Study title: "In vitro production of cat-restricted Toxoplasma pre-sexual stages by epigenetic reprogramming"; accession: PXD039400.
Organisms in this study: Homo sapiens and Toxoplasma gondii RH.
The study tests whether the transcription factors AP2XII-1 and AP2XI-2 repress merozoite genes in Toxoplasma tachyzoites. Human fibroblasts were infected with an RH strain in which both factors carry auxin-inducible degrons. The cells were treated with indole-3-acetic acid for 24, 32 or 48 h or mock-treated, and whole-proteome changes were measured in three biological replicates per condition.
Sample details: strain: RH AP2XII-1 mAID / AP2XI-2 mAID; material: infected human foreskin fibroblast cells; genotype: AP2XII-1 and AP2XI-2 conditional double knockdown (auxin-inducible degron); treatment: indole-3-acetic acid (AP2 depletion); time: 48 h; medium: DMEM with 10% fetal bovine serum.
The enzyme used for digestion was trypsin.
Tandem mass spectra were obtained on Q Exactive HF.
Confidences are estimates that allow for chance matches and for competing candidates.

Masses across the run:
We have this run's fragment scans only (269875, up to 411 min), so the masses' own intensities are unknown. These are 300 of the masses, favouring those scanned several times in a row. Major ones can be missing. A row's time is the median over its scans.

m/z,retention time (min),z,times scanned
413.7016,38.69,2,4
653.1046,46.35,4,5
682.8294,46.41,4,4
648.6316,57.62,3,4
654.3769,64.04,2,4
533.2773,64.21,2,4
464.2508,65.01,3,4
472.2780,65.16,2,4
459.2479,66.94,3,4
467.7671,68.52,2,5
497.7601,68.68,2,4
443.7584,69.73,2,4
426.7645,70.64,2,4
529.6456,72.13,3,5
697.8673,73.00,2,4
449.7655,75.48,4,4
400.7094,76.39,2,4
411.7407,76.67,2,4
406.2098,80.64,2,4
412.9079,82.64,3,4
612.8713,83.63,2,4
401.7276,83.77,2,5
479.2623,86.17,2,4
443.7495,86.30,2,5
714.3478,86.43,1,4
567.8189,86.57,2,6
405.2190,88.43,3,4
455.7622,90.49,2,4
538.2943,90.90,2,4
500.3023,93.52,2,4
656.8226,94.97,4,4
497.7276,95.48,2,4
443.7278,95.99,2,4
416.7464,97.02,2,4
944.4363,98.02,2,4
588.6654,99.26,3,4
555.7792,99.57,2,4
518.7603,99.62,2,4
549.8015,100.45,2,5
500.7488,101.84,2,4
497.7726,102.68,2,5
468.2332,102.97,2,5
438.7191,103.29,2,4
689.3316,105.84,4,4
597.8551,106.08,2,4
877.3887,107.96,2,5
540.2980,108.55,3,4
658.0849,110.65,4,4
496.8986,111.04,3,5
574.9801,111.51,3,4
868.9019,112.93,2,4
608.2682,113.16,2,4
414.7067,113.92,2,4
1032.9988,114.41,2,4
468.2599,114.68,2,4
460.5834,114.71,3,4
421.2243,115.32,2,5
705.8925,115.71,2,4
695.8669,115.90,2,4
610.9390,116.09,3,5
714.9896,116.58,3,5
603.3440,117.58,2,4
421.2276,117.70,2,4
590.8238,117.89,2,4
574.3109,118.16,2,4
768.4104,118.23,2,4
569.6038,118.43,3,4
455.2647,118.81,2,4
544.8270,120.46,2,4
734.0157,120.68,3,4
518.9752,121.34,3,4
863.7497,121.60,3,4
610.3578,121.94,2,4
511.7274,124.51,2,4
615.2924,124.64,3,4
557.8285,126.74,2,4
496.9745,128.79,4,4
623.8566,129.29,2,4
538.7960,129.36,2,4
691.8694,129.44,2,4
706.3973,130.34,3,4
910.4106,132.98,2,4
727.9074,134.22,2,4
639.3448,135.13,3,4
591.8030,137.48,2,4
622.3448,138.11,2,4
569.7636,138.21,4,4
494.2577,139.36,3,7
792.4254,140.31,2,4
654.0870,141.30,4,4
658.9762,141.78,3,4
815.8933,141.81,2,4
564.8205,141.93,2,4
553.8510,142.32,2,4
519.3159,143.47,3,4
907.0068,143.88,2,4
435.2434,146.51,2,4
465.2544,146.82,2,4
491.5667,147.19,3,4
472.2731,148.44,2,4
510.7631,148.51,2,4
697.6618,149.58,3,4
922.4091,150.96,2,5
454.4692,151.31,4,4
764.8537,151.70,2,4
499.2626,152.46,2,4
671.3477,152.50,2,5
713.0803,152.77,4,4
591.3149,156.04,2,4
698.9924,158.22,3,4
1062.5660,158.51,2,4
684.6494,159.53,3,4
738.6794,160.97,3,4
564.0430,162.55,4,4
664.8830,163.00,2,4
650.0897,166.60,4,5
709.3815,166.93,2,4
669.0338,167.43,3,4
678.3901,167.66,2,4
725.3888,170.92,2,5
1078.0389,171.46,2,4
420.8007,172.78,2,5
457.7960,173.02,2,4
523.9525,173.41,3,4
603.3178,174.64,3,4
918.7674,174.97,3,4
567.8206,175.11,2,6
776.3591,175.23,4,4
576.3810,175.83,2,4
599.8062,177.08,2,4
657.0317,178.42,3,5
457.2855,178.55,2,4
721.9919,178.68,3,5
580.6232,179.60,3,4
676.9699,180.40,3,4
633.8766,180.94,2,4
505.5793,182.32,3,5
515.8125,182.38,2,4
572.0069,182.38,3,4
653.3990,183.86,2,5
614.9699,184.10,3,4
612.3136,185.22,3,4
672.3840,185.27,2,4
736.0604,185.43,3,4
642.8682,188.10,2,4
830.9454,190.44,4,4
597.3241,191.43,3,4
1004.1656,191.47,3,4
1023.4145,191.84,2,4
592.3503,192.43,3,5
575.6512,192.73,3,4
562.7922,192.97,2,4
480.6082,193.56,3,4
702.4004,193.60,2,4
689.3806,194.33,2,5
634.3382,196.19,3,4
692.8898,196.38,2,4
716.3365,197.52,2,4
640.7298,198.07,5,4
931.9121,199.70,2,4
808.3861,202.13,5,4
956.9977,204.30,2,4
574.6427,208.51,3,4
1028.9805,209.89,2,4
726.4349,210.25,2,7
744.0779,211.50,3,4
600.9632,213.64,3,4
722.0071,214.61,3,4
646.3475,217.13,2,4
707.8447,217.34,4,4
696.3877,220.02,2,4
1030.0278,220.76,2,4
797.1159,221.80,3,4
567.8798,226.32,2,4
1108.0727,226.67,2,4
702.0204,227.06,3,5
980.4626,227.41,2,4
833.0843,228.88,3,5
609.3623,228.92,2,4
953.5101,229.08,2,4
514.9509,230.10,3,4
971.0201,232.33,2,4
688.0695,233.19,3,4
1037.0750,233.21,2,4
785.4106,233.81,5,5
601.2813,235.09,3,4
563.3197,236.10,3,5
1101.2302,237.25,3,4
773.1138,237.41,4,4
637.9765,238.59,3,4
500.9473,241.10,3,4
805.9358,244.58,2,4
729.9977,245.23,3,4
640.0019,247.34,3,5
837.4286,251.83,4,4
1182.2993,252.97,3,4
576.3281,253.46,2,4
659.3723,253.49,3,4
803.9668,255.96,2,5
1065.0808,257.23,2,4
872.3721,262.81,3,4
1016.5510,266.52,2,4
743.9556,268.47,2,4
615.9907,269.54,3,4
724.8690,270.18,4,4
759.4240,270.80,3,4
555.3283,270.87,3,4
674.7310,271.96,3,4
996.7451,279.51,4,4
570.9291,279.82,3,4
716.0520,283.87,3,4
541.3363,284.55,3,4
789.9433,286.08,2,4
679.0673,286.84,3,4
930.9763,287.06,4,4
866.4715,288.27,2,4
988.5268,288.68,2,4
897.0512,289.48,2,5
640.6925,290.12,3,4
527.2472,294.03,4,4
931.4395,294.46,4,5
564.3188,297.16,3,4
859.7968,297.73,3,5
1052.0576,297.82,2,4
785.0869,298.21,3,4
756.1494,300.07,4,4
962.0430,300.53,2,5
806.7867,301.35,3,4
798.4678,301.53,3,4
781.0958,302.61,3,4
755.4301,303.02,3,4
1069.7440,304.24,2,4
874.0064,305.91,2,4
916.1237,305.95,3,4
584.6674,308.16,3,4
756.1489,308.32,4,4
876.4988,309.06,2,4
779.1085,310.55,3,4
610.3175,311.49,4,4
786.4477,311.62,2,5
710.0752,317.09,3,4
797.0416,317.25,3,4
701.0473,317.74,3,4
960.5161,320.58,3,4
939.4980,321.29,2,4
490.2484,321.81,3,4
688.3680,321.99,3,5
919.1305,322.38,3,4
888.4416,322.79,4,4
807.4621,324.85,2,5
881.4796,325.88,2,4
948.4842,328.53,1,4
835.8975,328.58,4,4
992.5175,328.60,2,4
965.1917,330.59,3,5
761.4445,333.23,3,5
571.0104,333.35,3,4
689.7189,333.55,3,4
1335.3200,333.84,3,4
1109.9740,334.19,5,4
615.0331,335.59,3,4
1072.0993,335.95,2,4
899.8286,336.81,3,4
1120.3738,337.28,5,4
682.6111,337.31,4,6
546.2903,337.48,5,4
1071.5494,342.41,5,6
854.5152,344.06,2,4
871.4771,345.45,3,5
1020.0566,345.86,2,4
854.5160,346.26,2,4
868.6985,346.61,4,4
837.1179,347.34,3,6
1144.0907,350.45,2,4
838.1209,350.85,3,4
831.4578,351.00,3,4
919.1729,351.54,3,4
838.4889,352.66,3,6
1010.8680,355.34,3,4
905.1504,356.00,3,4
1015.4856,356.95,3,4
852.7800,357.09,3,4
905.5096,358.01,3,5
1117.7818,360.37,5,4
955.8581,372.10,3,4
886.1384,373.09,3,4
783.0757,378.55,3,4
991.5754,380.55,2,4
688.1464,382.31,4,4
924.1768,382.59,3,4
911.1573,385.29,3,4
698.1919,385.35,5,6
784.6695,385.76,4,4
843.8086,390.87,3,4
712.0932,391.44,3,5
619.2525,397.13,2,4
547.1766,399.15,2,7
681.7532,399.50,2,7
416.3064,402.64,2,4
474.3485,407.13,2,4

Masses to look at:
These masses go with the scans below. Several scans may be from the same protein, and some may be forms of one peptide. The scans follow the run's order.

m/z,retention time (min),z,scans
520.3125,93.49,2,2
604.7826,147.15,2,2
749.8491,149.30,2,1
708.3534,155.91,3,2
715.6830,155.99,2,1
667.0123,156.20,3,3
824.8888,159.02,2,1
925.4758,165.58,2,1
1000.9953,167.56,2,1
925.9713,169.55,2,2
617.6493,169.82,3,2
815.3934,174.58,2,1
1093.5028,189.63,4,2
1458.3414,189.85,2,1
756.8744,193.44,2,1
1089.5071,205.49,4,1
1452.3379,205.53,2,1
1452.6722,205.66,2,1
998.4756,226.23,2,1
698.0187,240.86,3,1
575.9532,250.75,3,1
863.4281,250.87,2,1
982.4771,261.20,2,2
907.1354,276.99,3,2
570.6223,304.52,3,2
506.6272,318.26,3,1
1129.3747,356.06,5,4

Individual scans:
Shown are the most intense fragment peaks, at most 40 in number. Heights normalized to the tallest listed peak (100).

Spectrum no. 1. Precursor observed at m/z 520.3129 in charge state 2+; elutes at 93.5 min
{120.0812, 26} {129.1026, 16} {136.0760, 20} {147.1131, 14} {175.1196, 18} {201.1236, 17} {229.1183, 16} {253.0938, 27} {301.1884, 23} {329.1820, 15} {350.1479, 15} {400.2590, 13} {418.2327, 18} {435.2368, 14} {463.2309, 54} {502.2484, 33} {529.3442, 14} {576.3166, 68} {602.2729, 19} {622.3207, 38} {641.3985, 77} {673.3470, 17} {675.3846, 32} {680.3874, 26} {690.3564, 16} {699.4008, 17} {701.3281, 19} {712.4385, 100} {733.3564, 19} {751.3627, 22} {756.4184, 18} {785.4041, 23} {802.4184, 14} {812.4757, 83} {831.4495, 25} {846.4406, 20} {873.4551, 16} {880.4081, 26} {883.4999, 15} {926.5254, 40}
Best candidate: LDVAGALVGPK
Assignment confidence: 0.99
Protein: Thrombospondin type 1 domain-containing protein (BN1205_071430, A0A0F7VC23, Toxoplasma gondii)
Peak labels: y8 = 712.4385, y7 = 641.3985, y10 = 926.5254, y3 = 301.1884, a2 = 201.1236, b2 = 229.1183, y1-H2O = 129.1026, y1 = 147.1131, y4 = 400.2590
Looks chimeric with: DHPILVEEGFAEAK, 3+, precursor 518.93. Ions: b2 = 253.0938, b3 = 350.1479, y4 = 418.2327, b4 = 463.2309, b5 = 576.3166, y6 = 622.3207, b6 = 675.3846, y7 = 751.3627, y8 = 880.4081

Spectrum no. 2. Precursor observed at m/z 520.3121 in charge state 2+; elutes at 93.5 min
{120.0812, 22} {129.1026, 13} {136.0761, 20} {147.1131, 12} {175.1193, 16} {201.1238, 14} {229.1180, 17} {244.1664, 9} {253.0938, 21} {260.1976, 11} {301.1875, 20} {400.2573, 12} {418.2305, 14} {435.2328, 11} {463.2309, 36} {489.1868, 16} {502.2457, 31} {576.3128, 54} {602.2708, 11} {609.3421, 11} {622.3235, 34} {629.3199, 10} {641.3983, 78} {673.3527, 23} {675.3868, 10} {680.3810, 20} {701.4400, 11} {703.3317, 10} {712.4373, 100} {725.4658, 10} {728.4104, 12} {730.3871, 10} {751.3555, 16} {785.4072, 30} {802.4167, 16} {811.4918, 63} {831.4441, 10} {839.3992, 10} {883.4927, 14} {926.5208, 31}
The same precursor as scan 1 and at about the same time. Shared peaks include that scan's b2, y1, y3, y4, y7, y8 and y10.
Best candidate: LDVAGALVGPK
Assignment confidence: 0.99
Protein: Thrombospondin type 1 domain-containing protein (BN1205_071430, A0A0F7VC23, Toxoplasma gondii)
Peak labels: y8 = 712.4373, y7 = 641.3983, y10 = 926.5208, y3 = 301.1875, b2 = 229.1180, a2 = 201.1238, y1-H2O = 129.1026, y4 = 400.2573, y1 = 147.1131, y2 = 244.1664
Looks chimeric with: DHPILVEEGFAEAK, 3+, precursor 518.93. Ions: b2 = 253.0938, y4 = 418.2305, b4 = 463.2309, b5 = 576.3128, y6 = 622.3235, b6 = 675.3868

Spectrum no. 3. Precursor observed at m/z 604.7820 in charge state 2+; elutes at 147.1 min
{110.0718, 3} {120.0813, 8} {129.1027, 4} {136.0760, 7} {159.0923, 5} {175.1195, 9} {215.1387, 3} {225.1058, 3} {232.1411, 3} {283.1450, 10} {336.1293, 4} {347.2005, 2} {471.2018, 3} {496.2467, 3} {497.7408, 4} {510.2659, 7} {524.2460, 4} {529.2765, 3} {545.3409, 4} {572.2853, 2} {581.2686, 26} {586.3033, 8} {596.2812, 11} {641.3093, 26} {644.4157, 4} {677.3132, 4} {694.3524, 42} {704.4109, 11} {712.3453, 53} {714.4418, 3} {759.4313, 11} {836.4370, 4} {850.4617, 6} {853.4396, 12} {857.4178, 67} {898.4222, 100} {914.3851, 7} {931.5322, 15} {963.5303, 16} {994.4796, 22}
Best candidate: FYWAMYATR
Assignment confidence: 0.99
Protein: Cytochrome C1, putative (BN1205_005450, A0A125YTU4, Toxoplasma gondii)
Peak labels: y7 = 898.4222, y6 = 712.3453, y5 = 641.3093, a2 = 283.1450, y1 = 175.1195, imm(F) = 120.0813, imm(Y) = 136.0760, y4 = 510.2659, imm(W) = 159.0923, y3 = 347.2005

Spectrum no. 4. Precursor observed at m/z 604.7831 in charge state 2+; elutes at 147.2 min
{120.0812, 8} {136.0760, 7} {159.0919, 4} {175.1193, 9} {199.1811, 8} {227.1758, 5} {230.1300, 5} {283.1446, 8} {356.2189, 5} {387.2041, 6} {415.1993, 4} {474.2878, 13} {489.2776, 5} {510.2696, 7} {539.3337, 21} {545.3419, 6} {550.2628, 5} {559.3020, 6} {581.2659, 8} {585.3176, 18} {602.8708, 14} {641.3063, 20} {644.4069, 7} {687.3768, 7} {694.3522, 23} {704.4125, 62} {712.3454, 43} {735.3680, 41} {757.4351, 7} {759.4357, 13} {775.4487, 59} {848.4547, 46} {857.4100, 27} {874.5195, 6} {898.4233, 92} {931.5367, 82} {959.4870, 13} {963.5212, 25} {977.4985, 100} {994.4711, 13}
The same precursor as scan 3 and at about the same time. Shared peaks include that scan's y1, y4, y5, y6 and y7.
Best candidate: FYWAMYATR
Assignment confidence: 0.99
Protein: Cytochrome C1, putative (BN1205_005450, A0A125YTU4, Toxoplasma gondii)
Peak labels: y7 = 898.4233, y6 = 712.3454, y5 = 641.3063, y1 = 175.1193, a2 = 283.1446, imm(F) = 120.0812, y4 = 510.2696, imm(Y) = 136.0760, imm(W) = 159.0919
Looks chimeric with: QFGVAPFTIAR, 2+, precursor 603.84. Ions: y6 = 704.4125, y7 = 775.4487, y8 = 874.5195, y9 = 931.5367

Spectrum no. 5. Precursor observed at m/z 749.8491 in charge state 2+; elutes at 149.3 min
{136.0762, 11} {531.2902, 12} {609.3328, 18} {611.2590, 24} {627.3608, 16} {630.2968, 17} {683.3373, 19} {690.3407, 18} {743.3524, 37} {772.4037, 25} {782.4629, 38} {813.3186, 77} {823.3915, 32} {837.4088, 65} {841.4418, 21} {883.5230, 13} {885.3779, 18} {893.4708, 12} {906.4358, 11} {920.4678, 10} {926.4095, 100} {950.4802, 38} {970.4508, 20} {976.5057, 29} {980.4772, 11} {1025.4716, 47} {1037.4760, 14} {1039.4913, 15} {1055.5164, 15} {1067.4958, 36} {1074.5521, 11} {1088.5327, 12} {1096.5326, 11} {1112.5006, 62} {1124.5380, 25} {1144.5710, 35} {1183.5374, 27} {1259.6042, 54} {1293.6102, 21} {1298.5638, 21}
Best candidate: SLDASVISDFEC[+57.0215]R
Assignment confidence: 0.99
Protein: Thrombospondin type 1 domain-containing protein (BN1205_071430, A0A0F7VC23, Toxoplasma gondii)
Peak labels: y7 = 926.4095, y6 = 813.3186, y9 = 1112.5006, y8 = 1025.4716, y10 = 1183.5374, y4 = 611.2590, y11 = 1298.5638

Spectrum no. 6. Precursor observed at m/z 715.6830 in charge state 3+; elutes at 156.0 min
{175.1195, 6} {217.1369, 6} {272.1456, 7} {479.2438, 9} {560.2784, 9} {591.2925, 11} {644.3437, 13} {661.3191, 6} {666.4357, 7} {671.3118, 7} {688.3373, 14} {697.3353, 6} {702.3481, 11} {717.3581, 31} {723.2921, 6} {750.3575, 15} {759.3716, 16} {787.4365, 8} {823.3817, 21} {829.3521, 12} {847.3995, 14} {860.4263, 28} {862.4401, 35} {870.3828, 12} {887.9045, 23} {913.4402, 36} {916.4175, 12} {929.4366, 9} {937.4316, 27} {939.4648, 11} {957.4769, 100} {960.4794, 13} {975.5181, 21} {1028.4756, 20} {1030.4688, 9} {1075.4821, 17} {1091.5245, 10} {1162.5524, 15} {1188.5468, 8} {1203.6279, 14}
Best candidate: GTLVEGADFYLPTAQEQQR with a sodium ion in place of a proton (+21.982 Da) (unlocalised)
Assignment confidence: 0.90
Protein: Cytochrome C1, putative (BN1205_005450, A0A125YTU4, Toxoplasma gondii)
Peak labels: y8 = 957.4769, y7 = 860.4263, y16 2+ = 937.4316, y15 2+ = 887.9045, y14 2+ = 823.3817, b10 = 1075.4821, y6 = 759.3716, y12-H2O 2+ = 750.3575, y5 = 688.3373, y8-H2O = 939.4648, y4 = 560.2784, y8 2+ = 479.2438, b11 = 1188.5468, y5-NH3 = 671.3118, y1 = 175.1195

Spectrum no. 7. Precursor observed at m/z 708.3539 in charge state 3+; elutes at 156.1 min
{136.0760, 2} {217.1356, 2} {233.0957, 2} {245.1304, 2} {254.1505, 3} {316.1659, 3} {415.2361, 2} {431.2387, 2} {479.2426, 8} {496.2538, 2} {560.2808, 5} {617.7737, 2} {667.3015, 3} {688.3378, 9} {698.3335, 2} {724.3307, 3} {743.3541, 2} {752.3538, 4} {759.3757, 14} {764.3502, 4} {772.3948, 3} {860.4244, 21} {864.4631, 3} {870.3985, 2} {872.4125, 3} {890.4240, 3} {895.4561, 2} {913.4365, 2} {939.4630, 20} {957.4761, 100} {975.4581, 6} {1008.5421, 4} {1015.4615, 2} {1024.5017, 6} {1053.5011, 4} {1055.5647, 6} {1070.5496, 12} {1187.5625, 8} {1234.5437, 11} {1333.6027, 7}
Against scan 6, the neutral mass is about 21.99 Da lighter. Shared peaks include scan 6's y4, y5, y6, y7, y8 and y8 2+. Shifted by that mass: scan 6's b10 to 1053.5011.
Best candidate: GTLVEGADFYLPTAQEQQR
Assignment confidence: 0.99
Protein: Cytochrome C1, putative (BN1205_005450, A0A125YTU4, Toxoplasma gondii)
Peak labels: y8 = 957.4761, y7 = 860.4244, y8-H2O = 939.4630, y6 = 759.3757, y9 = 1070.5496, y5 = 688.3378, y8 2+ = 479.2426, y18-H2O 2+ = 1024.5017, y4 = 560.2808, b10 = 1053.5011, b9-H2O = 872.4125, b3-H2O = 254.1505, b9 = 890.4240, y3 = 431.2387, b8 = 743.3541, imm(Y) = 136.0760

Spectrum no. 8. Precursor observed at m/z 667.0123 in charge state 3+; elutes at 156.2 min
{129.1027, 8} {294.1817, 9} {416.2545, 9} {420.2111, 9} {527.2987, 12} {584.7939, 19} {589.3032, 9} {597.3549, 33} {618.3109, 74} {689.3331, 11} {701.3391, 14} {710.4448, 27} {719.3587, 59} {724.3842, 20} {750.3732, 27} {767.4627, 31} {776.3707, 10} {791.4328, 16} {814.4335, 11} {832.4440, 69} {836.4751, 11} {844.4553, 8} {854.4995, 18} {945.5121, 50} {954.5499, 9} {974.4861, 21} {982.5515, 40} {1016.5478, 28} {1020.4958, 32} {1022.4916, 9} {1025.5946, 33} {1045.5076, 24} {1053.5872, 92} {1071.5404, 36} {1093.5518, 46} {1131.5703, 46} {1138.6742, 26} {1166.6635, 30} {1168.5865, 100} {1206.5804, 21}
Best candidate: LEKEPPHPPSYPFWFK
Assignment confidence: 0.90
Protein: Cytochrome C1, putative (BN1205_005450, A0A125YTU4, Toxoplasma gondii)
Peak labels: y9 = 1168.5865, y8 = 1071.5404, y12 2+ = 750.3732, y7 = 974.4861, y5 = 724.3842, y9 2+ = 584.7939, internal PPSYPF = 689.3331, y2 = 294.1817, y1-H2O = 129.1027

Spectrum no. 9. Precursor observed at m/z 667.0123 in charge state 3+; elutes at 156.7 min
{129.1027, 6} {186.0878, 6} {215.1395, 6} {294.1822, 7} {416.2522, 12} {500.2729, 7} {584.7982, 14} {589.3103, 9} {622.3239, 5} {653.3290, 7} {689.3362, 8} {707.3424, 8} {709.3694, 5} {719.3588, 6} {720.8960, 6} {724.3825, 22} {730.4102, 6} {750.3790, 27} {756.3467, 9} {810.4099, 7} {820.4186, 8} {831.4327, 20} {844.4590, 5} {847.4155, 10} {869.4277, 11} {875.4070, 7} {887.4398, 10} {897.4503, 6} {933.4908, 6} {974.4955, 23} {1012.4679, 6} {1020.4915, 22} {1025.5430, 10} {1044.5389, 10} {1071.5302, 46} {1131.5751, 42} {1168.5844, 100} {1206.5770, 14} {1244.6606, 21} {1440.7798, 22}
Same precursor as scan 8. Recurring here: that scan's y2, y5, y8, y9, y9 2+ and y12 2+.
Best candidate: LEKEPPHPPSYPFWFK
Assignment confidence: 0.99
Protein: Cytochrome C1, putative (BN1205_005450, A0A125YTU4, Toxoplasma gondii)
Peak labels: y9 = 1168.5844, y8 = 1071.5302, y12 2+ = 750.3790, y5 = 724.3825, b7 = 831.4327, y9 2+ = 584.7982, b9 = 1025.5430, y6 = 887.4398, y10 2+ = 653.3290, y2 = 294.1822, b4 = 500.2729, y1-H2O = 129.1027, a2 = 215.1395

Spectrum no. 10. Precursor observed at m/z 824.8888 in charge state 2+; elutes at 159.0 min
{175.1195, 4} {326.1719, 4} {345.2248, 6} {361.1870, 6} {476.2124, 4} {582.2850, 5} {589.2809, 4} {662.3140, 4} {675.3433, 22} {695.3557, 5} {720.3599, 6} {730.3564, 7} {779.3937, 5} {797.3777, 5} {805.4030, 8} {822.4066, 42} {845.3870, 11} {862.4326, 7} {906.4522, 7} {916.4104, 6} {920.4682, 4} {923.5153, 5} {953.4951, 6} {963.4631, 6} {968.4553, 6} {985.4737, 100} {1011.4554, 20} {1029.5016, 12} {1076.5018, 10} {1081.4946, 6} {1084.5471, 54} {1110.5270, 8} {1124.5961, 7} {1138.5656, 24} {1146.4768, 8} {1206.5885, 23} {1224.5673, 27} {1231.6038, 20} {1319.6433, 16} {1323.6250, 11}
Best candidate: GSADSFVYFGASDLGR
Assignment confidence: 0.90
Protein: Thrombospondin type 1 domain-containing protein (BN1205_071430, A0A0F7VC23, Toxoplasma gondii)
Peak labels: y9 = 985.4737, y10 = 1084.5471, y8 = 822.4066, y7 = 675.3433, y11 = 1231.6038, y9-NH3 = 968.4553, y3 = 345.2248, y1 = 175.1195

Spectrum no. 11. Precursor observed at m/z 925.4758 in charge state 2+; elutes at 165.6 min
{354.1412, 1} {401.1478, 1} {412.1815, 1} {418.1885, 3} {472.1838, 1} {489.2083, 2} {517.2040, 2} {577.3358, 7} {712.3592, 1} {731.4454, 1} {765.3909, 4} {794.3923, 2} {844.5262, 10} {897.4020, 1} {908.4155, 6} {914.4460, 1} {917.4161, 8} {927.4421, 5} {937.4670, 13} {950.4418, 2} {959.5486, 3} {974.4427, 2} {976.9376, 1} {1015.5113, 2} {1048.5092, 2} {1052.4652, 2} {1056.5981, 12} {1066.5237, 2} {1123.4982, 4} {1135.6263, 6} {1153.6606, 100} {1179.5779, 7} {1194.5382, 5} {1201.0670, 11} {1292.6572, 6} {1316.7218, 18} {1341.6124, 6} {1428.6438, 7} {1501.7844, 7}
Best candidate: YANGGAYPPDLSLITAAR
Assignment confidence: 0.90
Protein: Cytochrome C1, putative (BN1205_005450, A0A125YTU4, Toxoplasma gondii)
Peak labels: y11 = 1153.6606, y12 = 1316.7218, y10 = 1056.5981, y8 = 844.5262, y15 = 1501.7844, y11 2+ = 577.3358, y11-H2O = 1135.6263, y9 = 959.5486, b6-NH3 = 517.2040, y7 = 731.4454
Looks chimeric with: APQADVVFLPGNHSFAADGDSTAMISR, 3+, precursor 925.45. Ions: y7 = 765.3909, y10 = 1052.4652, y12 = 1194.5382, y13 = 1341.6124, y14 = 1428.6438

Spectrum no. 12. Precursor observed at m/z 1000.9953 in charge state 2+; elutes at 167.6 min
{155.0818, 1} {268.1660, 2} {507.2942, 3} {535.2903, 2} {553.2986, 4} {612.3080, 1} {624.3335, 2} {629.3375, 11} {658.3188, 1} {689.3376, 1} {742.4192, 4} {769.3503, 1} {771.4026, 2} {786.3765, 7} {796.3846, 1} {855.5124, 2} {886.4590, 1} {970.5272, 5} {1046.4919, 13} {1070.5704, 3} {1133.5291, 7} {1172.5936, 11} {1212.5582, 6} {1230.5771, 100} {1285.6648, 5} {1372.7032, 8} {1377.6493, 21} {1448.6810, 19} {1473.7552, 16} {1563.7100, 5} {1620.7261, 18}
Best candidate: PGILGDAFPSPYPNEEAAR
Assignment confidence: 0.99
Protein: Cytochrome C1, putative (BN1205_005450, A0A125YTU4, Toxoplasma gondii)
Peak labels: y11 = 1230.5771, y12 = 1377.6493, y13 = 1448.6810, y15 = 1620.7261, y9 = 1046.4919, y7 = 786.3765, y10 = 1133.5291, y11-H2O = 1212.5582, y14 = 1563.7100, b6 = 553.2986, b3 = 268.1660, b8 = 771.4026, b7 = 624.3335, b6-H2O = 535.2903, b2 = 155.0818, y7-NH3 = 769.3503

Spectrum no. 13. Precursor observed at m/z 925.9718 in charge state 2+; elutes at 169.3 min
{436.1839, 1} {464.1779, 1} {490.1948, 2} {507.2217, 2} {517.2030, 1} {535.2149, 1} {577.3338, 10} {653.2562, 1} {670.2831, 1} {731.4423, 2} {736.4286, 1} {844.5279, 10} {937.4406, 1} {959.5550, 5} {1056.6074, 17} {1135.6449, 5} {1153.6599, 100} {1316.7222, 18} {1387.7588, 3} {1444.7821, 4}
Compared with scan 11, this peptide measures about 0.99 Da heavier. Shared peaks include scan 11's y7, y8, y9, y10, y11, y11 2+ and y12.
Best candidate: YAN[+0.9840]GGAYPPDLSLITAAR
Assignment confidence: 0.80
Not ruled out: something else, 0.20
Protein: Cytochrome C1, putative (BN1205_005450, A0A125YTU4, Toxoplasma gondii), if the peptide is right
Peak labels: y11 = 1153.6599, y12 = 1316.7222, y10 = 1056.6074, y11 2+ = 577.3338, y8 = 844.5279, y11-H2O = 1135.6449, y9 = 959.5550, y14 = 1444.7821, y13 = 1387.7588, a6 = 507.2217, y7 = 731.4423, a5 = 436.1839, b5 = 464.1779, b6 = 535.2149, b6-H2O = 517.2030

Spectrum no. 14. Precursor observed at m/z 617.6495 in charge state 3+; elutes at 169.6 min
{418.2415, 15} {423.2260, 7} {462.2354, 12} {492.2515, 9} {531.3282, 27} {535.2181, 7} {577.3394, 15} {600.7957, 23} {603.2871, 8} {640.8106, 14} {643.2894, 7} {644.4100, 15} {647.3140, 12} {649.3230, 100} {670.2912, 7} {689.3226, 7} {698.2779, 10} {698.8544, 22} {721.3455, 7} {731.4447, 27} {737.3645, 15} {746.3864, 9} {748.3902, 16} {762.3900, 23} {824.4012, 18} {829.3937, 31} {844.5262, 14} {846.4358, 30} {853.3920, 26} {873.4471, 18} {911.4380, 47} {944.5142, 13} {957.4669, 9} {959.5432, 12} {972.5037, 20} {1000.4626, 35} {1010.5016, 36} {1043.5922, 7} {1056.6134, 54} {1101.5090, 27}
Compared with scan 11, the neutral mass is about 0.99 Da heavier. The peaks in common include that scan's y7, y8, y9, y10 and y11 2+.
Best candidate: YAN[+0.9840]GGAYPPDLSLITAAR
Assignment confidence: 0.90
Protein: Cytochrome C1, putative (BN1205_005450, A0A125YTU4, Toxoplasma gondii)
Peak labels: y10 = 1056.6134, y7 = 731.4447, y5 = 531.3282, y4 = 418.2415, y6 = 644.4100, y11 2+ = 577.3394, y8 = 844.5262, y9 = 959.5432, b7 = 698.2779, internal PPDL = 423.2260, b6 = 535.2181

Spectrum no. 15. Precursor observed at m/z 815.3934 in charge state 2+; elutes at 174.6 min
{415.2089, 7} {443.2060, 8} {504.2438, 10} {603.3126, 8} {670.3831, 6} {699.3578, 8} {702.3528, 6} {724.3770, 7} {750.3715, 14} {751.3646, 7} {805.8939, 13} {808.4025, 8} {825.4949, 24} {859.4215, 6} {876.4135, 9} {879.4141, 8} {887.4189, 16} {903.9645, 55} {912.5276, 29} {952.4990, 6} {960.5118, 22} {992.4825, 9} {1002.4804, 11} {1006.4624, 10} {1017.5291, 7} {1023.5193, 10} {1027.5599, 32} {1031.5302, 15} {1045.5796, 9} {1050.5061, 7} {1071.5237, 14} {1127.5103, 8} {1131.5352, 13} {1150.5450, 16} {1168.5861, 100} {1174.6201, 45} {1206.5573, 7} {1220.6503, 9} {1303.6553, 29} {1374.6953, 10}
Best candidate: EPPHPPSYPFWFK isolated at M+1
Assignment confidence: 0.75
Not ruled out: something else, 0.25
Protein: Cytochrome C1, putative (BN1205_005450, A0A125YTU4, Toxoplasma gondii), if the peptide is right
Peak labels: y9 = 1168.5861, y8 = 1071.5237, y12 2+ = 750.3715, parent-H2O 2+ = 805.8939, b4-H2O = 443.2060, y5 = 724.3770

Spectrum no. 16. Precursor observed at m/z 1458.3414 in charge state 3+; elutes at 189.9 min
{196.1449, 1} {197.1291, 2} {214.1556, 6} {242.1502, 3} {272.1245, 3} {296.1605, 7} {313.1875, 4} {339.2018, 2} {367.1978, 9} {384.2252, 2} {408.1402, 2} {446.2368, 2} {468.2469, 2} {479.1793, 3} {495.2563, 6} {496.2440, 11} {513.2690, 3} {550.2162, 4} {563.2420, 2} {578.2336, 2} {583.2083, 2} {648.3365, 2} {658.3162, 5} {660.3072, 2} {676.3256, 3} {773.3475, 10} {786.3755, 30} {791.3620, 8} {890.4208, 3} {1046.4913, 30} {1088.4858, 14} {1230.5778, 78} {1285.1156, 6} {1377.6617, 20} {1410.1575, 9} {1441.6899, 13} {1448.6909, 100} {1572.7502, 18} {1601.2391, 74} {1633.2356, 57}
Best candidate: QIAAEYDVTDGPNDQGEM[+15.9949]YTRPGILGDAFPSPYPNEEAAR isolated at M+2
Assignment confidence: 0.70
Not ruled out: QIAAEYDVTDGPNDQGEMYTRP[+15.9949]GILGDAFPSPYPNEEAAR isolated at M+2, 0.20
Same sequence; the site is what is uncertain.
Protein: Cytochrome C1, putative (BN1205_005450, A0A125YTU4, Toxoplasma gondii)
Peak labels for the first candidate: y13 = 1448.6909, y11 = 1230.5778, y30 2+ = 1633.2356, y9 = 1046.4913, y7 = 786.3755, y12 = 1377.6617, b10-H2O = 1088.4858, y26 2+ = 1441.6899, b5-NH3 = 496.2440, b7-H2O = 773.3475, b4-NH3 = 367.1978, b7 = 791.3620, b3-NH3 = 296.1605, a2 = 214.1556, b5-H2O = 495.2563, b6-H2O = 658.3162, b3 = 313.1875, b8 = 890.4208, b6 = 676.3256, b2 = 242.1502, b5 = 513.2690, internal AAE = 272.1245, internal AEYD = 479.1793, a6 = 648.3365, internal EYD = 408.1402, b4 = 384.2252, y4 = 446.2368

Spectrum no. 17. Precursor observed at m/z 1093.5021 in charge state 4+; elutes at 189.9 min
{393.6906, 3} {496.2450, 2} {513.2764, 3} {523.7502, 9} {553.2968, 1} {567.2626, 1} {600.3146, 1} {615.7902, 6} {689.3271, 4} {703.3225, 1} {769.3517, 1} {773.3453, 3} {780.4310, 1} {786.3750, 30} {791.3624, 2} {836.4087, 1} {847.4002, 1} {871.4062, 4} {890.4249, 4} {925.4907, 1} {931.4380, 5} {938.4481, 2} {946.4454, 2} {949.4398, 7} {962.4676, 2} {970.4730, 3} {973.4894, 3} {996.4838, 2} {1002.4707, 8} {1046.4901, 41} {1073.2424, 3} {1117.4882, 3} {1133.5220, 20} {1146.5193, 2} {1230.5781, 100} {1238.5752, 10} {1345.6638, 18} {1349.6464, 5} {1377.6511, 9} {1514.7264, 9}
Relative to scan 12, the neutral mass is about 2370.00 Da heavier. Recurring here: scan 12's y7, y9, y10, y11 and y12.
Best candidate: QIAAEYDVTDGPNDQGEM[+15.9949]YTRPGILGDAFPSPYPNEEAAR
Assignment confidence: 0.90
Protein: Cytochrome C1, putative (BN1205_005450, A0A125YTU4, Toxoplasma gondii)
Peak labels: y11 = 1230.5781, y9 = 1046.4901, y7 = 786.3750, y10 = 1133.5220, y9 2+ = 523.7502, y12 = 1377.6511, y8 = 949.4398, y11 2+ = 615.7902, y8-H2O = 931.4380, y6 = 689.3271, b8 = 890.4249, b7-H2O = 773.3453, y7 2+ = 393.6906, b7 = 791.3624, b5-NH3 = 496.2450, internal PGILGD = 553.2968, y10 2+ = 567.2626, y7-NH3 = 769.3517

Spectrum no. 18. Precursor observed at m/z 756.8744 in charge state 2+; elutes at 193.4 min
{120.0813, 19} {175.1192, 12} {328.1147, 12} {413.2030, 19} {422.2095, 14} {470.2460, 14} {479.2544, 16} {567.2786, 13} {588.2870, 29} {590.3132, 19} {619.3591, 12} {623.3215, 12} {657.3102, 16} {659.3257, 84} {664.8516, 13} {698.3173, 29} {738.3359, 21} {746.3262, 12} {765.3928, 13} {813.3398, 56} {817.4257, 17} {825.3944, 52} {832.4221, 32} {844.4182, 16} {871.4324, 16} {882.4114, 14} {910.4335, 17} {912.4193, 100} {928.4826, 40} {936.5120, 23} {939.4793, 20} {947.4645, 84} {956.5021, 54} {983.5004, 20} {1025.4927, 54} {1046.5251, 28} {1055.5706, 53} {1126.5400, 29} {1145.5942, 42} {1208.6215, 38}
Best candidate: ILC[+57.0215]TIVDMADFSK
Assignment confidence: 0.99
Protein: Thrombospondin type 1 domain-containing protein (BN1205_071430, A0A0F7VC23, Toxoplasma gondii)
Peak labels: y8 = 912.4193, y7 = 813.3398, y9 = 1025.4927, y6 = 698.3173, y10 = 1126.5400, imm(F) = 120.0813, b4-H2O = 470.2460, y5 = 567.2786

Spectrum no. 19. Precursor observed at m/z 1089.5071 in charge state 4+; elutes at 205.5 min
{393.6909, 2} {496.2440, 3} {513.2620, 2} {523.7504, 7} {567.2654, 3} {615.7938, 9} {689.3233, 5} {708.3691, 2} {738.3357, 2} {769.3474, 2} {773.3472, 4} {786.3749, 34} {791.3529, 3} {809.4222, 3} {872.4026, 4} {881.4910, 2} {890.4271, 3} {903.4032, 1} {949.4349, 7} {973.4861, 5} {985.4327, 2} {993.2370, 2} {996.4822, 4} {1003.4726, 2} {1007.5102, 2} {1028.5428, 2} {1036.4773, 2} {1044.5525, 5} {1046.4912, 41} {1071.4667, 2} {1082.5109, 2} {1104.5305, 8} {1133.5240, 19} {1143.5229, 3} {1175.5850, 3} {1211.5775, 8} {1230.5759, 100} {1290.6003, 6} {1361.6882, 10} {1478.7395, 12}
Compared with scan 17, this peptide measures about 15.98 Da lighter. Recurring here: that scan's y7 2+, y8, y9, y9 2+, y10, y10 2+, y11 and y11 2+.
Best candidate: QIAAEYDVTDGPNDQGEMYTRPGILGDAFPSPYPNEEAAR
Assignment confidence: 0.60
Not ruled out: something else, 0.40
Protein: Cytochrome C1, putative (BN1205_005450, A0A125YTU4, Toxoplasma gondii), if the peptide is right
Peak labels: y11 = 1230.5759, y9 = 1046.4912, y7 = 786.3749, y10 = 1133.5240, y11 2+ = 615.7938, y9 2+ = 523.7504, y8 = 949.4349, y6 = 689.3233, b7-H2O = 773.3472, b7 = 791.3529, y10 2+ = 567.2654, b8 = 890.4271, b5-NH3 = 496.2440, y7 2+ = 393.6909, b5 = 513.2620, y7-NH3 = 769.3474

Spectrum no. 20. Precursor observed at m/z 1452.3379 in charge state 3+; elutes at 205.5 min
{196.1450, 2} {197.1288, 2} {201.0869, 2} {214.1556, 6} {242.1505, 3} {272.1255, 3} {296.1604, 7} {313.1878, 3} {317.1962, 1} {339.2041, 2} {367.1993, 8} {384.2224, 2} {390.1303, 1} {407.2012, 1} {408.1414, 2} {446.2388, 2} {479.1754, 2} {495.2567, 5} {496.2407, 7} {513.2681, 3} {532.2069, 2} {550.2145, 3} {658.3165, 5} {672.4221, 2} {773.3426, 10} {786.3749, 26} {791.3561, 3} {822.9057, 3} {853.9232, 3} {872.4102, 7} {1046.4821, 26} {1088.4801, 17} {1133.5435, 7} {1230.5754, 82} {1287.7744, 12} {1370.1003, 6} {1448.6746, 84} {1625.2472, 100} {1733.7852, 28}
Against scan 17, the neutral mass is about 15.99 Da lighter. The peaks in common include scan 17's b7, y7, y9, y10 and y11.
Best candidate: QIAAEYDVTDGPNDQGEMYTRPGILGDAFPSPYPNEEAAR
Assignment confidence: 0.90
Protein: Cytochrome C1, putative (BN1205_005450, A0A125YTU4, Toxoplasma gondii)
Peak labels: y30 2+ = 1625.2472, y13 = 1448.6746, y11 = 1230.5754, y16 = 1733.7852, y7 = 786.3749, y9 = 1046.4821, b10-H2O = 1088.4801, b7-H2O = 773.3426, b4-NH3 = 367.1993, b5-NH3 = 496.2407, b3-NH3 = 296.1604, y10 = 1133.5435, b8-H2O = 872.4102, a2 = 214.1556, b5-H2O = 495.2567, b6-H2O = 658.3165, b5 = 513.2681, b2 = 242.1505, b3 = 313.1878, b7 = 791.3561, internal AAE = 272.1255, b4 = 384.2224, internal EYD = 408.1414, internal AEYD = 479.1754, internal AE = 201.0869, y4 = 446.2388, internal EYD-H2O = 390.1303, y3 = 317.1962

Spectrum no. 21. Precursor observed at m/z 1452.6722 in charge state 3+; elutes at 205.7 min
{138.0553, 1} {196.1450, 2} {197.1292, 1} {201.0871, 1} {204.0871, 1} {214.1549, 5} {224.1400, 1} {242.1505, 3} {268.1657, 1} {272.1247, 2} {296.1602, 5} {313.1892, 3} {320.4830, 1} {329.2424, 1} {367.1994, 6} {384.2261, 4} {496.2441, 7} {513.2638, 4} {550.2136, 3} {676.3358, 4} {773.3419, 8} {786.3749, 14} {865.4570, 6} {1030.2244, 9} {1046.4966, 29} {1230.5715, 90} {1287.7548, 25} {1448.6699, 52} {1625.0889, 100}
Best candidate: QIAAEYDVTDGPNDQGEMYTRPGILGDAFPSPYPNEEAAR isolated at M+1
Assignment confidence: 0.55
Not ruled out: something else, 0.45
Protein: Cytochrome C1, putative (BN1205_005450, A0A125YTU4, Toxoplasma gondii), if the peptide is right
Peak labels: y11 = 1230.5715, y13 = 1448.6699, y9 = 1046.4966, y7 = 786.3749, b7-H2O = 773.3419, b5-NH3 = 496.2441, b4-NH3 = 367.1994, b3-NH3 = 296.1602, a2 = 214.1549, b6 = 676.3358, b5 = 513.2638, b4 = 384.2261, b2 = 242.1505, b3 = 313.1892, internal AAE = 272.1247, internal AE = 201.0871, b2-H2O = 224.1400, internal PGI = 268.1657

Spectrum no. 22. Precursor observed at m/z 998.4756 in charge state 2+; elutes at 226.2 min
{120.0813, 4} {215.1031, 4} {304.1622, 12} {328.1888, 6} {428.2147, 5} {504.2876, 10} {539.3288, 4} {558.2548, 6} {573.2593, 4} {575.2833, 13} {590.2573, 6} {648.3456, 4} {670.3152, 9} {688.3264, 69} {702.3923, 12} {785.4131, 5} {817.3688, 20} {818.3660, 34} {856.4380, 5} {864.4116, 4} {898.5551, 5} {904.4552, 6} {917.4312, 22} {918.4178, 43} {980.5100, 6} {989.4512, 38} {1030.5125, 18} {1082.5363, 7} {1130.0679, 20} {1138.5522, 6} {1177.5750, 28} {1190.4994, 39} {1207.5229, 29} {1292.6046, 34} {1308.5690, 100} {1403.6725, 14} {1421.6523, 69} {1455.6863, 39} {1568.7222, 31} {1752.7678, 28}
Best candidate: DVVNFLTW[+31.9898]ATEPTADER
Assignment confidence: 0.90
Protein: Cytochrome C1, putative (BN1205_005450, A0A125YTU4, Toxoplasma gondii)
Peak labels: y11 = 1308.5690, y6 = 688.3264, y12 = 1421.6523, y8 = 918.4178, y10-NH3 = 1190.4994, y9 = 989.4512, y13 = 1568.7222, y10 = 1207.5229, y7 = 817.3688, b5 = 575.2833, y2 = 304.1622, y6-H2O = 670.3152, b5-NH3 = 558.2548, b4 = 428.2147, imm(F) = 120.0813, y5-H2O = 573.2593, b2 = 215.1031

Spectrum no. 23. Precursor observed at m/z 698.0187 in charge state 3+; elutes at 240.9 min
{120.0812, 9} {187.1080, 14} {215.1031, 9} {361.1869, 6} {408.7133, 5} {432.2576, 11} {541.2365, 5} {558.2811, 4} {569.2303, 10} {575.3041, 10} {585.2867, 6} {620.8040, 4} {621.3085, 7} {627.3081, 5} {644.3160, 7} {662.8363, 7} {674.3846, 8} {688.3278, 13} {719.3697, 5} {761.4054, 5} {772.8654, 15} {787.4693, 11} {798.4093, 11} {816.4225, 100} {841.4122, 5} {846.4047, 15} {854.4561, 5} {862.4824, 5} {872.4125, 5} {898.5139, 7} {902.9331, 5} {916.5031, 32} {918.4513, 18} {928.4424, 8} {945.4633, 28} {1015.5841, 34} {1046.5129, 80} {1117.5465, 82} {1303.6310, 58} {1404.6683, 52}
Against scan 22, this peptide measures about 96.10 Da heavier. The peaks in common include scan 22's b2. Moved by the same mass: that scan's y10 to 1303.6310 (y11 here), y11 to 1404.6683 (y12 here).
Best candidate: DVVNFLTWATEPTADERK
Assignment confidence: 0.99
Protein: Cytochrome C1, putative (BN1205_005450, A0A125YTU4, Toxoplasma gondii)
Peak labels: y7 = 816.4225, y10 = 1117.5465, y11 = 1303.6310, y12 = 1404.6683, y8 = 945.4633, a2 = 187.1080, y7-H2O = 798.4093, y3 = 432.2576, imm(F) = 120.0812, b2 = 215.1031, y8-NH3 = 928.4424, internal VNF = 361.1869, y6 = 719.3697, y7 2+ = 408.7133

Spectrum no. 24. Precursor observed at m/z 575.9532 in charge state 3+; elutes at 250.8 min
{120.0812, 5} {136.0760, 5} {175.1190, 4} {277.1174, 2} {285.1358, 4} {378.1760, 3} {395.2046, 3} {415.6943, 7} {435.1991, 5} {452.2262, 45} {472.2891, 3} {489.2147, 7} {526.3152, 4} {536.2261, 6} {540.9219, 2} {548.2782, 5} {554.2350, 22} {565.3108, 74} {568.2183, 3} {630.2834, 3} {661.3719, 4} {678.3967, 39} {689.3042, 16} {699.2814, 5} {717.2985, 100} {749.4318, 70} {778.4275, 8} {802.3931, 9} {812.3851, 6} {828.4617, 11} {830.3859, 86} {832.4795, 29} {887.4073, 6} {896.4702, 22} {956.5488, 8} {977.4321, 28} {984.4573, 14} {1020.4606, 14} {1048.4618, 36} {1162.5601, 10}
Best candidate: HFGPDYLM[+15.9949]ALLGGYR
Assignment confidence: 0.99
Protein: Cytochrome C1, putative (BN1205_005450, A0A125YTU4, Toxoplasma gondii)
Peak labels: b6 = 717.2985, b7 = 830.3859, y5 = 565.3108, y7 = 749.4318, y4 = 452.2262, y6 = 678.3967, b9 = 1048.4618, b8 = 977.4321, y8 = 896.4702, b5 = 554.2350, a6 = 689.3042, b9-CH4SO = 984.4573, a9 = 1020.4606, a7 = 802.3931, b8 2+ = 489.2147, b7 2+ = 415.6943, b5-H2O = 536.2261, b7-H2O = 812.3851, y4-NH3 = 435.1991, imm(F) = 120.0812, y5-NH3 = 548.2782, b6-H2O = 699.2814, imm(Y) = 136.0760, y6-NH3 = 661.3719, y1 = 175.1190, b2 = 285.1358, y3 = 395.2046, y3-NH3 = 378.1760

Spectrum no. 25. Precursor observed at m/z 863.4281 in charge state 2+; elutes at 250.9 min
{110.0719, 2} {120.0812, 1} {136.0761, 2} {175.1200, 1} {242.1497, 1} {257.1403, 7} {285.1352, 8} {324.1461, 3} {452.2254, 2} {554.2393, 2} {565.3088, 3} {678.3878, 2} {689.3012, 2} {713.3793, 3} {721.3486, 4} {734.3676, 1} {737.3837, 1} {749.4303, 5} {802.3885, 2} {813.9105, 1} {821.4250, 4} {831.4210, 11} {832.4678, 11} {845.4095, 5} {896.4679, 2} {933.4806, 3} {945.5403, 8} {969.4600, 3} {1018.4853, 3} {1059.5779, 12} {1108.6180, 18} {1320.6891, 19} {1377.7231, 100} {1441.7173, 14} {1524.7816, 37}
The same neutral mass as scan 24, in a different charge state and at about the same time. Recurring here: that scan's b2, b5, y1, y4, y5, y6, y7 and y8.
Best candidate: HFGPDYLM[+15.9949]ALLGGYR
Assignment confidence: 0.99
Protein: Cytochrome C1, putative (BN1205_005450, A0A125YTU4, Toxoplasma gondii)
Peak labels: y13-CH4SO = 1377.7231, y14-CH4SO = 1524.7816, y12-CH4SO = 1320.6891, y10-CH4SO = 1108.6180, y13 = 1441.7173, y8-CH4SO = 832.4678, parent-CH4SO 2+ = 831.4210, b2 = 285.1352, a2 = 257.1403, y7 = 749.4303, b3-H2O = 324.1461, y5 = 565.3088, y8 = 896.4679, imm(H) = 110.0719, y4 = 452.2254, y6 = 678.3878, imm(Y) = 136.0761, b5 = 554.2393, imm(F) = 120.0812, y1 = 175.1200

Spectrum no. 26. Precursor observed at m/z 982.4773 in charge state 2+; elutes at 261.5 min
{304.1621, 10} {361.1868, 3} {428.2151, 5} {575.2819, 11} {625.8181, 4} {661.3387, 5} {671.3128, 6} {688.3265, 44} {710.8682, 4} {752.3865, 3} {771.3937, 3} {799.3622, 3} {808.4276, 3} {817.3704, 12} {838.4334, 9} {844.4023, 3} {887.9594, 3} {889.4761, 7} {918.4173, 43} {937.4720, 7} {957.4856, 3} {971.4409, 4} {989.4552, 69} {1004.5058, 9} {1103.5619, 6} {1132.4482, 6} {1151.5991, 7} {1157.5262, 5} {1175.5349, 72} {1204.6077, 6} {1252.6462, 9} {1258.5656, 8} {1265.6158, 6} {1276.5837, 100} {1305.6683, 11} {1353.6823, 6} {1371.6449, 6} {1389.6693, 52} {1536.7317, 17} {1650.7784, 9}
Against scan 22, this peptide measures about 32.00 Da lighter. Recurring here: scan 22's b4, b5, y2, y6, y7, y8 and y9. Shifted by that mass: scan 22's y10 to 1175.5349, y11 to 1276.5837, y12 to 1389.6693, y13 to 1536.7317.
Best candidate: DVVNFLTWATEPTADER
Assignment confidence: 0.99
Protein: Cytochrome C1, putative (BN1205_005450, A0A125YTU4, Toxoplasma gondii)
Peak labels: y11 = 1276.5837, y10 = 1175.5349, y9 = 989.4552, y12 = 1389.6693, y6 = 688.3265, y8 = 918.4173, y13 = 1536.7317, y7 = 817.3704, b5 = 575.2819, y2 = 304.1621, y14 = 1650.7784, y11-H2O = 1258.5656, y12-H2O = 1371.6449, y10-H2O = 1157.5262, b4 = 428.2151, y9-H2O = 971.4409, internal VNF = 361.1868, y7-H2O = 799.3622, b8-H2O = 957.4856

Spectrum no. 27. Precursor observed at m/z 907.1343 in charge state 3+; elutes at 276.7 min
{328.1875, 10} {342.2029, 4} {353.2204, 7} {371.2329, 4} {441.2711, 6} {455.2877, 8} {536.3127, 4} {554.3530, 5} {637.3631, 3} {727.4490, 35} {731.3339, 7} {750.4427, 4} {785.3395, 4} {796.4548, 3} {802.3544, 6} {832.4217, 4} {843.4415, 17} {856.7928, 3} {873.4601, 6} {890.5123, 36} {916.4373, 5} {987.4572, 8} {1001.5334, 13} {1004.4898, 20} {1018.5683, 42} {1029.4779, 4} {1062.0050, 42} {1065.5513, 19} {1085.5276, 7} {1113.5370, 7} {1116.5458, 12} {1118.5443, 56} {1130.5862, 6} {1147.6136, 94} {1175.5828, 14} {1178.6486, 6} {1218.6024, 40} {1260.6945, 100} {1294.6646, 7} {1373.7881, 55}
Best candidate: GIISILDEEC[+57.0215]LRPGEATDLTFLEK
Assignment confidence: 0.90
Protein: Unconventional myosin-Ic (MYO1C, O00159, Homo sapiens)
Peak labels: y19 2+ = 1118.5443, y18 2+ = 1062.0050, y21 2+ = 1218.6024, y17 2+ = 1004.4898, b4-H2O = 353.2204, y6 = 750.4427, internal ILD = 342.2029, b4 = 371.2329, y4 = 536.3127, y5 = 637.3631
Looks chimeric with: VLDILLEQYPALITGR, 2+, precursor 907.53. Ions: b3 = 328.1875, b4 = 441.2711, b5 = 554.3530, y7 = 727.4490, y8 = 890.5123, y9 = 1018.5683, y10 = 1147.6136, y11 = 1260.6945, y12 = 1373.7881

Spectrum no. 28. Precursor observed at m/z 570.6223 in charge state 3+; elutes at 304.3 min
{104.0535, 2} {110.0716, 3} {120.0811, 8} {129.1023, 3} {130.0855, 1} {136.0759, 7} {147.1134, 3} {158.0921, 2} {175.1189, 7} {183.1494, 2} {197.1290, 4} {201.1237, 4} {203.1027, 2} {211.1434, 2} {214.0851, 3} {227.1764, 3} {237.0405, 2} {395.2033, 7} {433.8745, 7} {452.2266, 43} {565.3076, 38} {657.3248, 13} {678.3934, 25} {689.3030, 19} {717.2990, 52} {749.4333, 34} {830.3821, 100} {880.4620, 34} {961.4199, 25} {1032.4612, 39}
Compared with scan 24, the neutral mass is about 15.99 Da lighter. The peaks in common include that scan's b6, b7, y1, y3, y4, y5, y6 and y7. Shifted by that mass: that scan's b8 to 961.4199, b9 to 1032.4612, y8 to 880.4620.
Best candidate: HFGPDYLMALLGGYR
Assignment confidence: 0.99
Protein: Cytochrome C1, putative (BN1205_005450, A0A125YTU4, Toxoplasma gondii)
Peak labels: b7 = 830.3821, b6 = 717.2990, y4 = 452.2266, b9 = 1032.4612, y5 = 565.3076, y7 = 749.4333, y8 = 880.4620, y6 = 678.3934, b8 = 961.4199, a6 = 689.3030, imm(F) = 120.0811, imm(Y) = 136.0759, y1 = 175.1189, y3 = 395.2033, internal LL = 227.1764, imm(H) = 110.0716, y1-NH3 = 158.0921, imm(M) = 104.0535

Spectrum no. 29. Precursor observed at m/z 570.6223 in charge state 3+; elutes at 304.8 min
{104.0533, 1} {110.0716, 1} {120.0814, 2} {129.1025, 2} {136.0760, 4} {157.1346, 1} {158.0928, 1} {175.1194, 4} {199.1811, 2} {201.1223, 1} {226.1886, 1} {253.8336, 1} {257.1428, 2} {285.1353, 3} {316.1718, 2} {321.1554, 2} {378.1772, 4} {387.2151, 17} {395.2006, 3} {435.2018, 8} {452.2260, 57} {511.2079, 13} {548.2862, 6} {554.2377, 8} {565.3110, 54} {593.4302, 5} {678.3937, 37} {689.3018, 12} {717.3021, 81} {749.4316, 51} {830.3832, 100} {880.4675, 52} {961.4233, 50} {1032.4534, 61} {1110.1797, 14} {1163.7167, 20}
The same precursor as scan 28. Recurring here: that scan's b9, y1, y3, y4, y5, y6, y7 and y8.
Best candidate: HFGPDYLMALLGGYR
Assignment confidence: 0.99
Protein: Cytochrome C1, putative (BN1205_005450, A0A125YTU4, Toxoplasma gondii)
Peak labels: b7 = 830.3832, b6 = 717.3021, b9 = 1032.4534, y4 = 452.2260, y5 = 565.3110, y8 = 880.4675, y7 = 749.4316, b8 = 961.4233, y6 = 678.3937, a6 = 689.3018, y4-NH3 = 435.2018, b5 = 554.2377, y5-NH3 = 548.2862, y3-NH3 = 378.1772, imm(Y) = 136.0760, y1 = 175.1194, y3 = 395.2006, b2 = 285.1353, y2-NH3 = 321.1554, imm(F) = 120.0814, internal LMA = 316.1718, a2 = 257.1428, imm(H) = 110.0716, imm(M) = 104.0533, y1-NH3 = 158.0928

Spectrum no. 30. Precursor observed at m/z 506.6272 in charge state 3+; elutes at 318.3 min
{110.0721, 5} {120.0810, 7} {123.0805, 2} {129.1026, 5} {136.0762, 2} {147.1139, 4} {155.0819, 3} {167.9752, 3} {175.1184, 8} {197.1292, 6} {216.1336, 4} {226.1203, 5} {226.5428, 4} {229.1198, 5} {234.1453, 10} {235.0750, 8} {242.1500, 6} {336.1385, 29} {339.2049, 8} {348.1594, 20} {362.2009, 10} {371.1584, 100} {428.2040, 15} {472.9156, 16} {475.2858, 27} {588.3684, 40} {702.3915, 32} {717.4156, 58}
Best candidate: M[+15.9949]SLLQLVEILQSK
Assignment confidence: 0.99
Protein: Unconventional myosin-Ic (MYO1C, O00159, Homo sapiens)
Peak labels: y6 = 717.4156, y5 = 588.3684, b6 = 702.3915, y4 = 475.2858, b3 = 348.1594, y2 = 234.1453, y3 = 362.2009, b2 = 235.0750, internal LQ = 242.1500, y1-H2O = 129.1026, internal VE = 229.1198, y1 = 147.1139, y2-H2O = 216.1336

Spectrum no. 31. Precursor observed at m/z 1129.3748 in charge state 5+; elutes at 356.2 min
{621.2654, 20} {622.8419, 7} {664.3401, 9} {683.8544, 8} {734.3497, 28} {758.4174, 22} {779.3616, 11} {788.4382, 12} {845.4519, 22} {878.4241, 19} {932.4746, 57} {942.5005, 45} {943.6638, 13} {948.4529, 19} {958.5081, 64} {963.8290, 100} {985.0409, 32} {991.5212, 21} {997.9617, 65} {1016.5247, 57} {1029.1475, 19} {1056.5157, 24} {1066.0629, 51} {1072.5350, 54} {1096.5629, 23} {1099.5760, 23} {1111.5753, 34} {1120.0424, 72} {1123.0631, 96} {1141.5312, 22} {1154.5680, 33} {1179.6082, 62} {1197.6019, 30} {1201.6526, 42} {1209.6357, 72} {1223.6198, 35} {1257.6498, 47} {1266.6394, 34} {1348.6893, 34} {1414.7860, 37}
Best candidate: unknown

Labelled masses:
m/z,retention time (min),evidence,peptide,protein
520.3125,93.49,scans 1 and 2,LDVAGALVGPK,Thrombospondin type 1 domain-containing protein (A0A0F7VC23)
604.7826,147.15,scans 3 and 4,FYWAMYATR,"Cytochrome C1, putative (A0A125YTU4)"
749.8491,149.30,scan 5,SLDASVISDFEC[+57.0215]R,Thrombospondin type 1 domain-containing protein (A0A0F7VC23)
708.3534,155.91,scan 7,GTLVEGADFYLPTAQEQQR,"Cytochrome C1, putative (A0A125YTU4)"
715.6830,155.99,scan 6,"GTLVEGADFYLPTAQEQQR and a sodium ion in place of a proton (+21.982 Da), position not fixed by the fragments","Cytochrome C1, putative (A0A125YTU4)"
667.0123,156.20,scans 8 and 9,LEKEPPHPPSYPFWFK,"Cytochrome C1, putative (A0A125YTU4)"
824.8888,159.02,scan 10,GSADSFVYFGASDLGR,Thrombospondin type 1 domain-containing protein (A0A0F7VC23)
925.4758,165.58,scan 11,YANGGAYPPDLSLITAAR,"Cytochrome C1, putative (A0A125YTU4)"
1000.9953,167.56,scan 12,PGILGDAFPSPYPNEEAAR,"Cytochrome C1, putative (A0A125YTU4)"
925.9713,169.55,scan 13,YAN[+0.9840]GGAYPPDLSLITAAR (uncertain),"Cytochrome C1, putative (A0A125YTU4), if the peptide is right"
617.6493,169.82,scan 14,YAN[+0.9840]GGAYPPDLSLITAAR,"Cytochrome C1, putative (A0A125YTU4)"
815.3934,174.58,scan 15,EPPHPPSYPFWFK isolated at M+1 (uncertain),"Cytochrome C1, putative (A0A125YTU4), if the peptide is right"
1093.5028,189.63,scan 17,QIAAEYDVTDGPNDQGEM[+15.9949]YTRPGILGDAFPSPYPNEEAAR,"Cytochrome C1, putative (A0A125YTU4)"
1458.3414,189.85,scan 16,QIAAEYDVTDGPNDQGEM[+15.9949]YTRPGILGDAFPSPYPNEEAAR isolated at M+2 (site uncertain),"Cytochrome C1, putative (A0A125YTU4)"
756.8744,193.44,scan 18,ILC[+57.0215]TIVDMADFSK,Thrombospondin type 1 domain-containing protein (A0A0F7VC23)
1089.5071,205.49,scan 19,QIAAEYDVTDGPNDQGEMYTRPGILGDAFPSPYPNEEAAR (uncertain),"Cytochrome C1, putative (A0A125YTU4), if the peptide is right"
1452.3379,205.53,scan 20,QIAAEYDVTDGPNDQGEMYTRPGILGDAFPSPYPNEEAAR,"Cytochrome C1, putative (A0A125YTU4)"
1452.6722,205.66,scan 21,QIAAEYDVTDGPNDQGEMYTRPGILGDAFPSPYPNEEAAR isolated at M+1 (uncertain),"Cytochrome C1, putative (A0A125YTU4), if the peptide is right"
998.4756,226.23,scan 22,DVVNFLTW[+31.9898]ATEPTADER,"Cytochrome C1, putative (A0A125YTU4)"
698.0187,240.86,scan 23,DVVNFLTWATEPTADERK,"Cytochrome C1, putative (A0A125YTU4)"
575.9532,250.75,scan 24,HFGPDYLM[+15.9949]ALLGGYR,"Cytochrome C1, putative (A0A125YTU4)"
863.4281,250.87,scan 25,HFGPDYLM[+15.9949]ALLGGYR,"Cytochrome C1, putative (A0A125YTU4)"
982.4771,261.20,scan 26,DVVNFLTWATEPTADER,"Cytochrome C1, putative (A0A125YTU4)"
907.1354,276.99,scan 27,GIISILDEEC[+57.0215]LRPGEATDLTFLEK,MYO1C
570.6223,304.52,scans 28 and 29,HFGPDYLMALLGGYR,"Cytochrome C1, putative (A0A125YTU4)"
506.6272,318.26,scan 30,M[+15.9949]SLLQLVEILQSK,MYO1C
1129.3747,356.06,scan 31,unknown,-

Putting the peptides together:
- Scans 1, 2, 5, 10 and 18: 4 peptides of Thrombospondin type 1 domain-containing protein (BN1205_071430, A0A0F7VC23, Toxoplasma gondii). These scans cover residues 227-237, 884-896, 1894-1909 and 2135-2147 of its 2364 residues.
- Scans 3, 4, 6, 7, 8, 9, 11, 12, 14, 16, 17, 20, 22, 23, 24, 25, 26, 28 and 29: 9 peptides of Cytochrome C1, putative (BN1205_005450, A0A125YTU4, Toxoplasma gondii). These scans cover residues 86-104, 155-170, 218-290, 340-357 and 380-388 of its 398 residues. Scans 13, 15, 19 and 21 may belong here too.
- Scans 27 and 30: 2 peptides of Unconventional myosin-Ic (MYO1C, O00159, Homo sapiens). These scans cover residues 489-512 and 606-618 of its 1063 residues.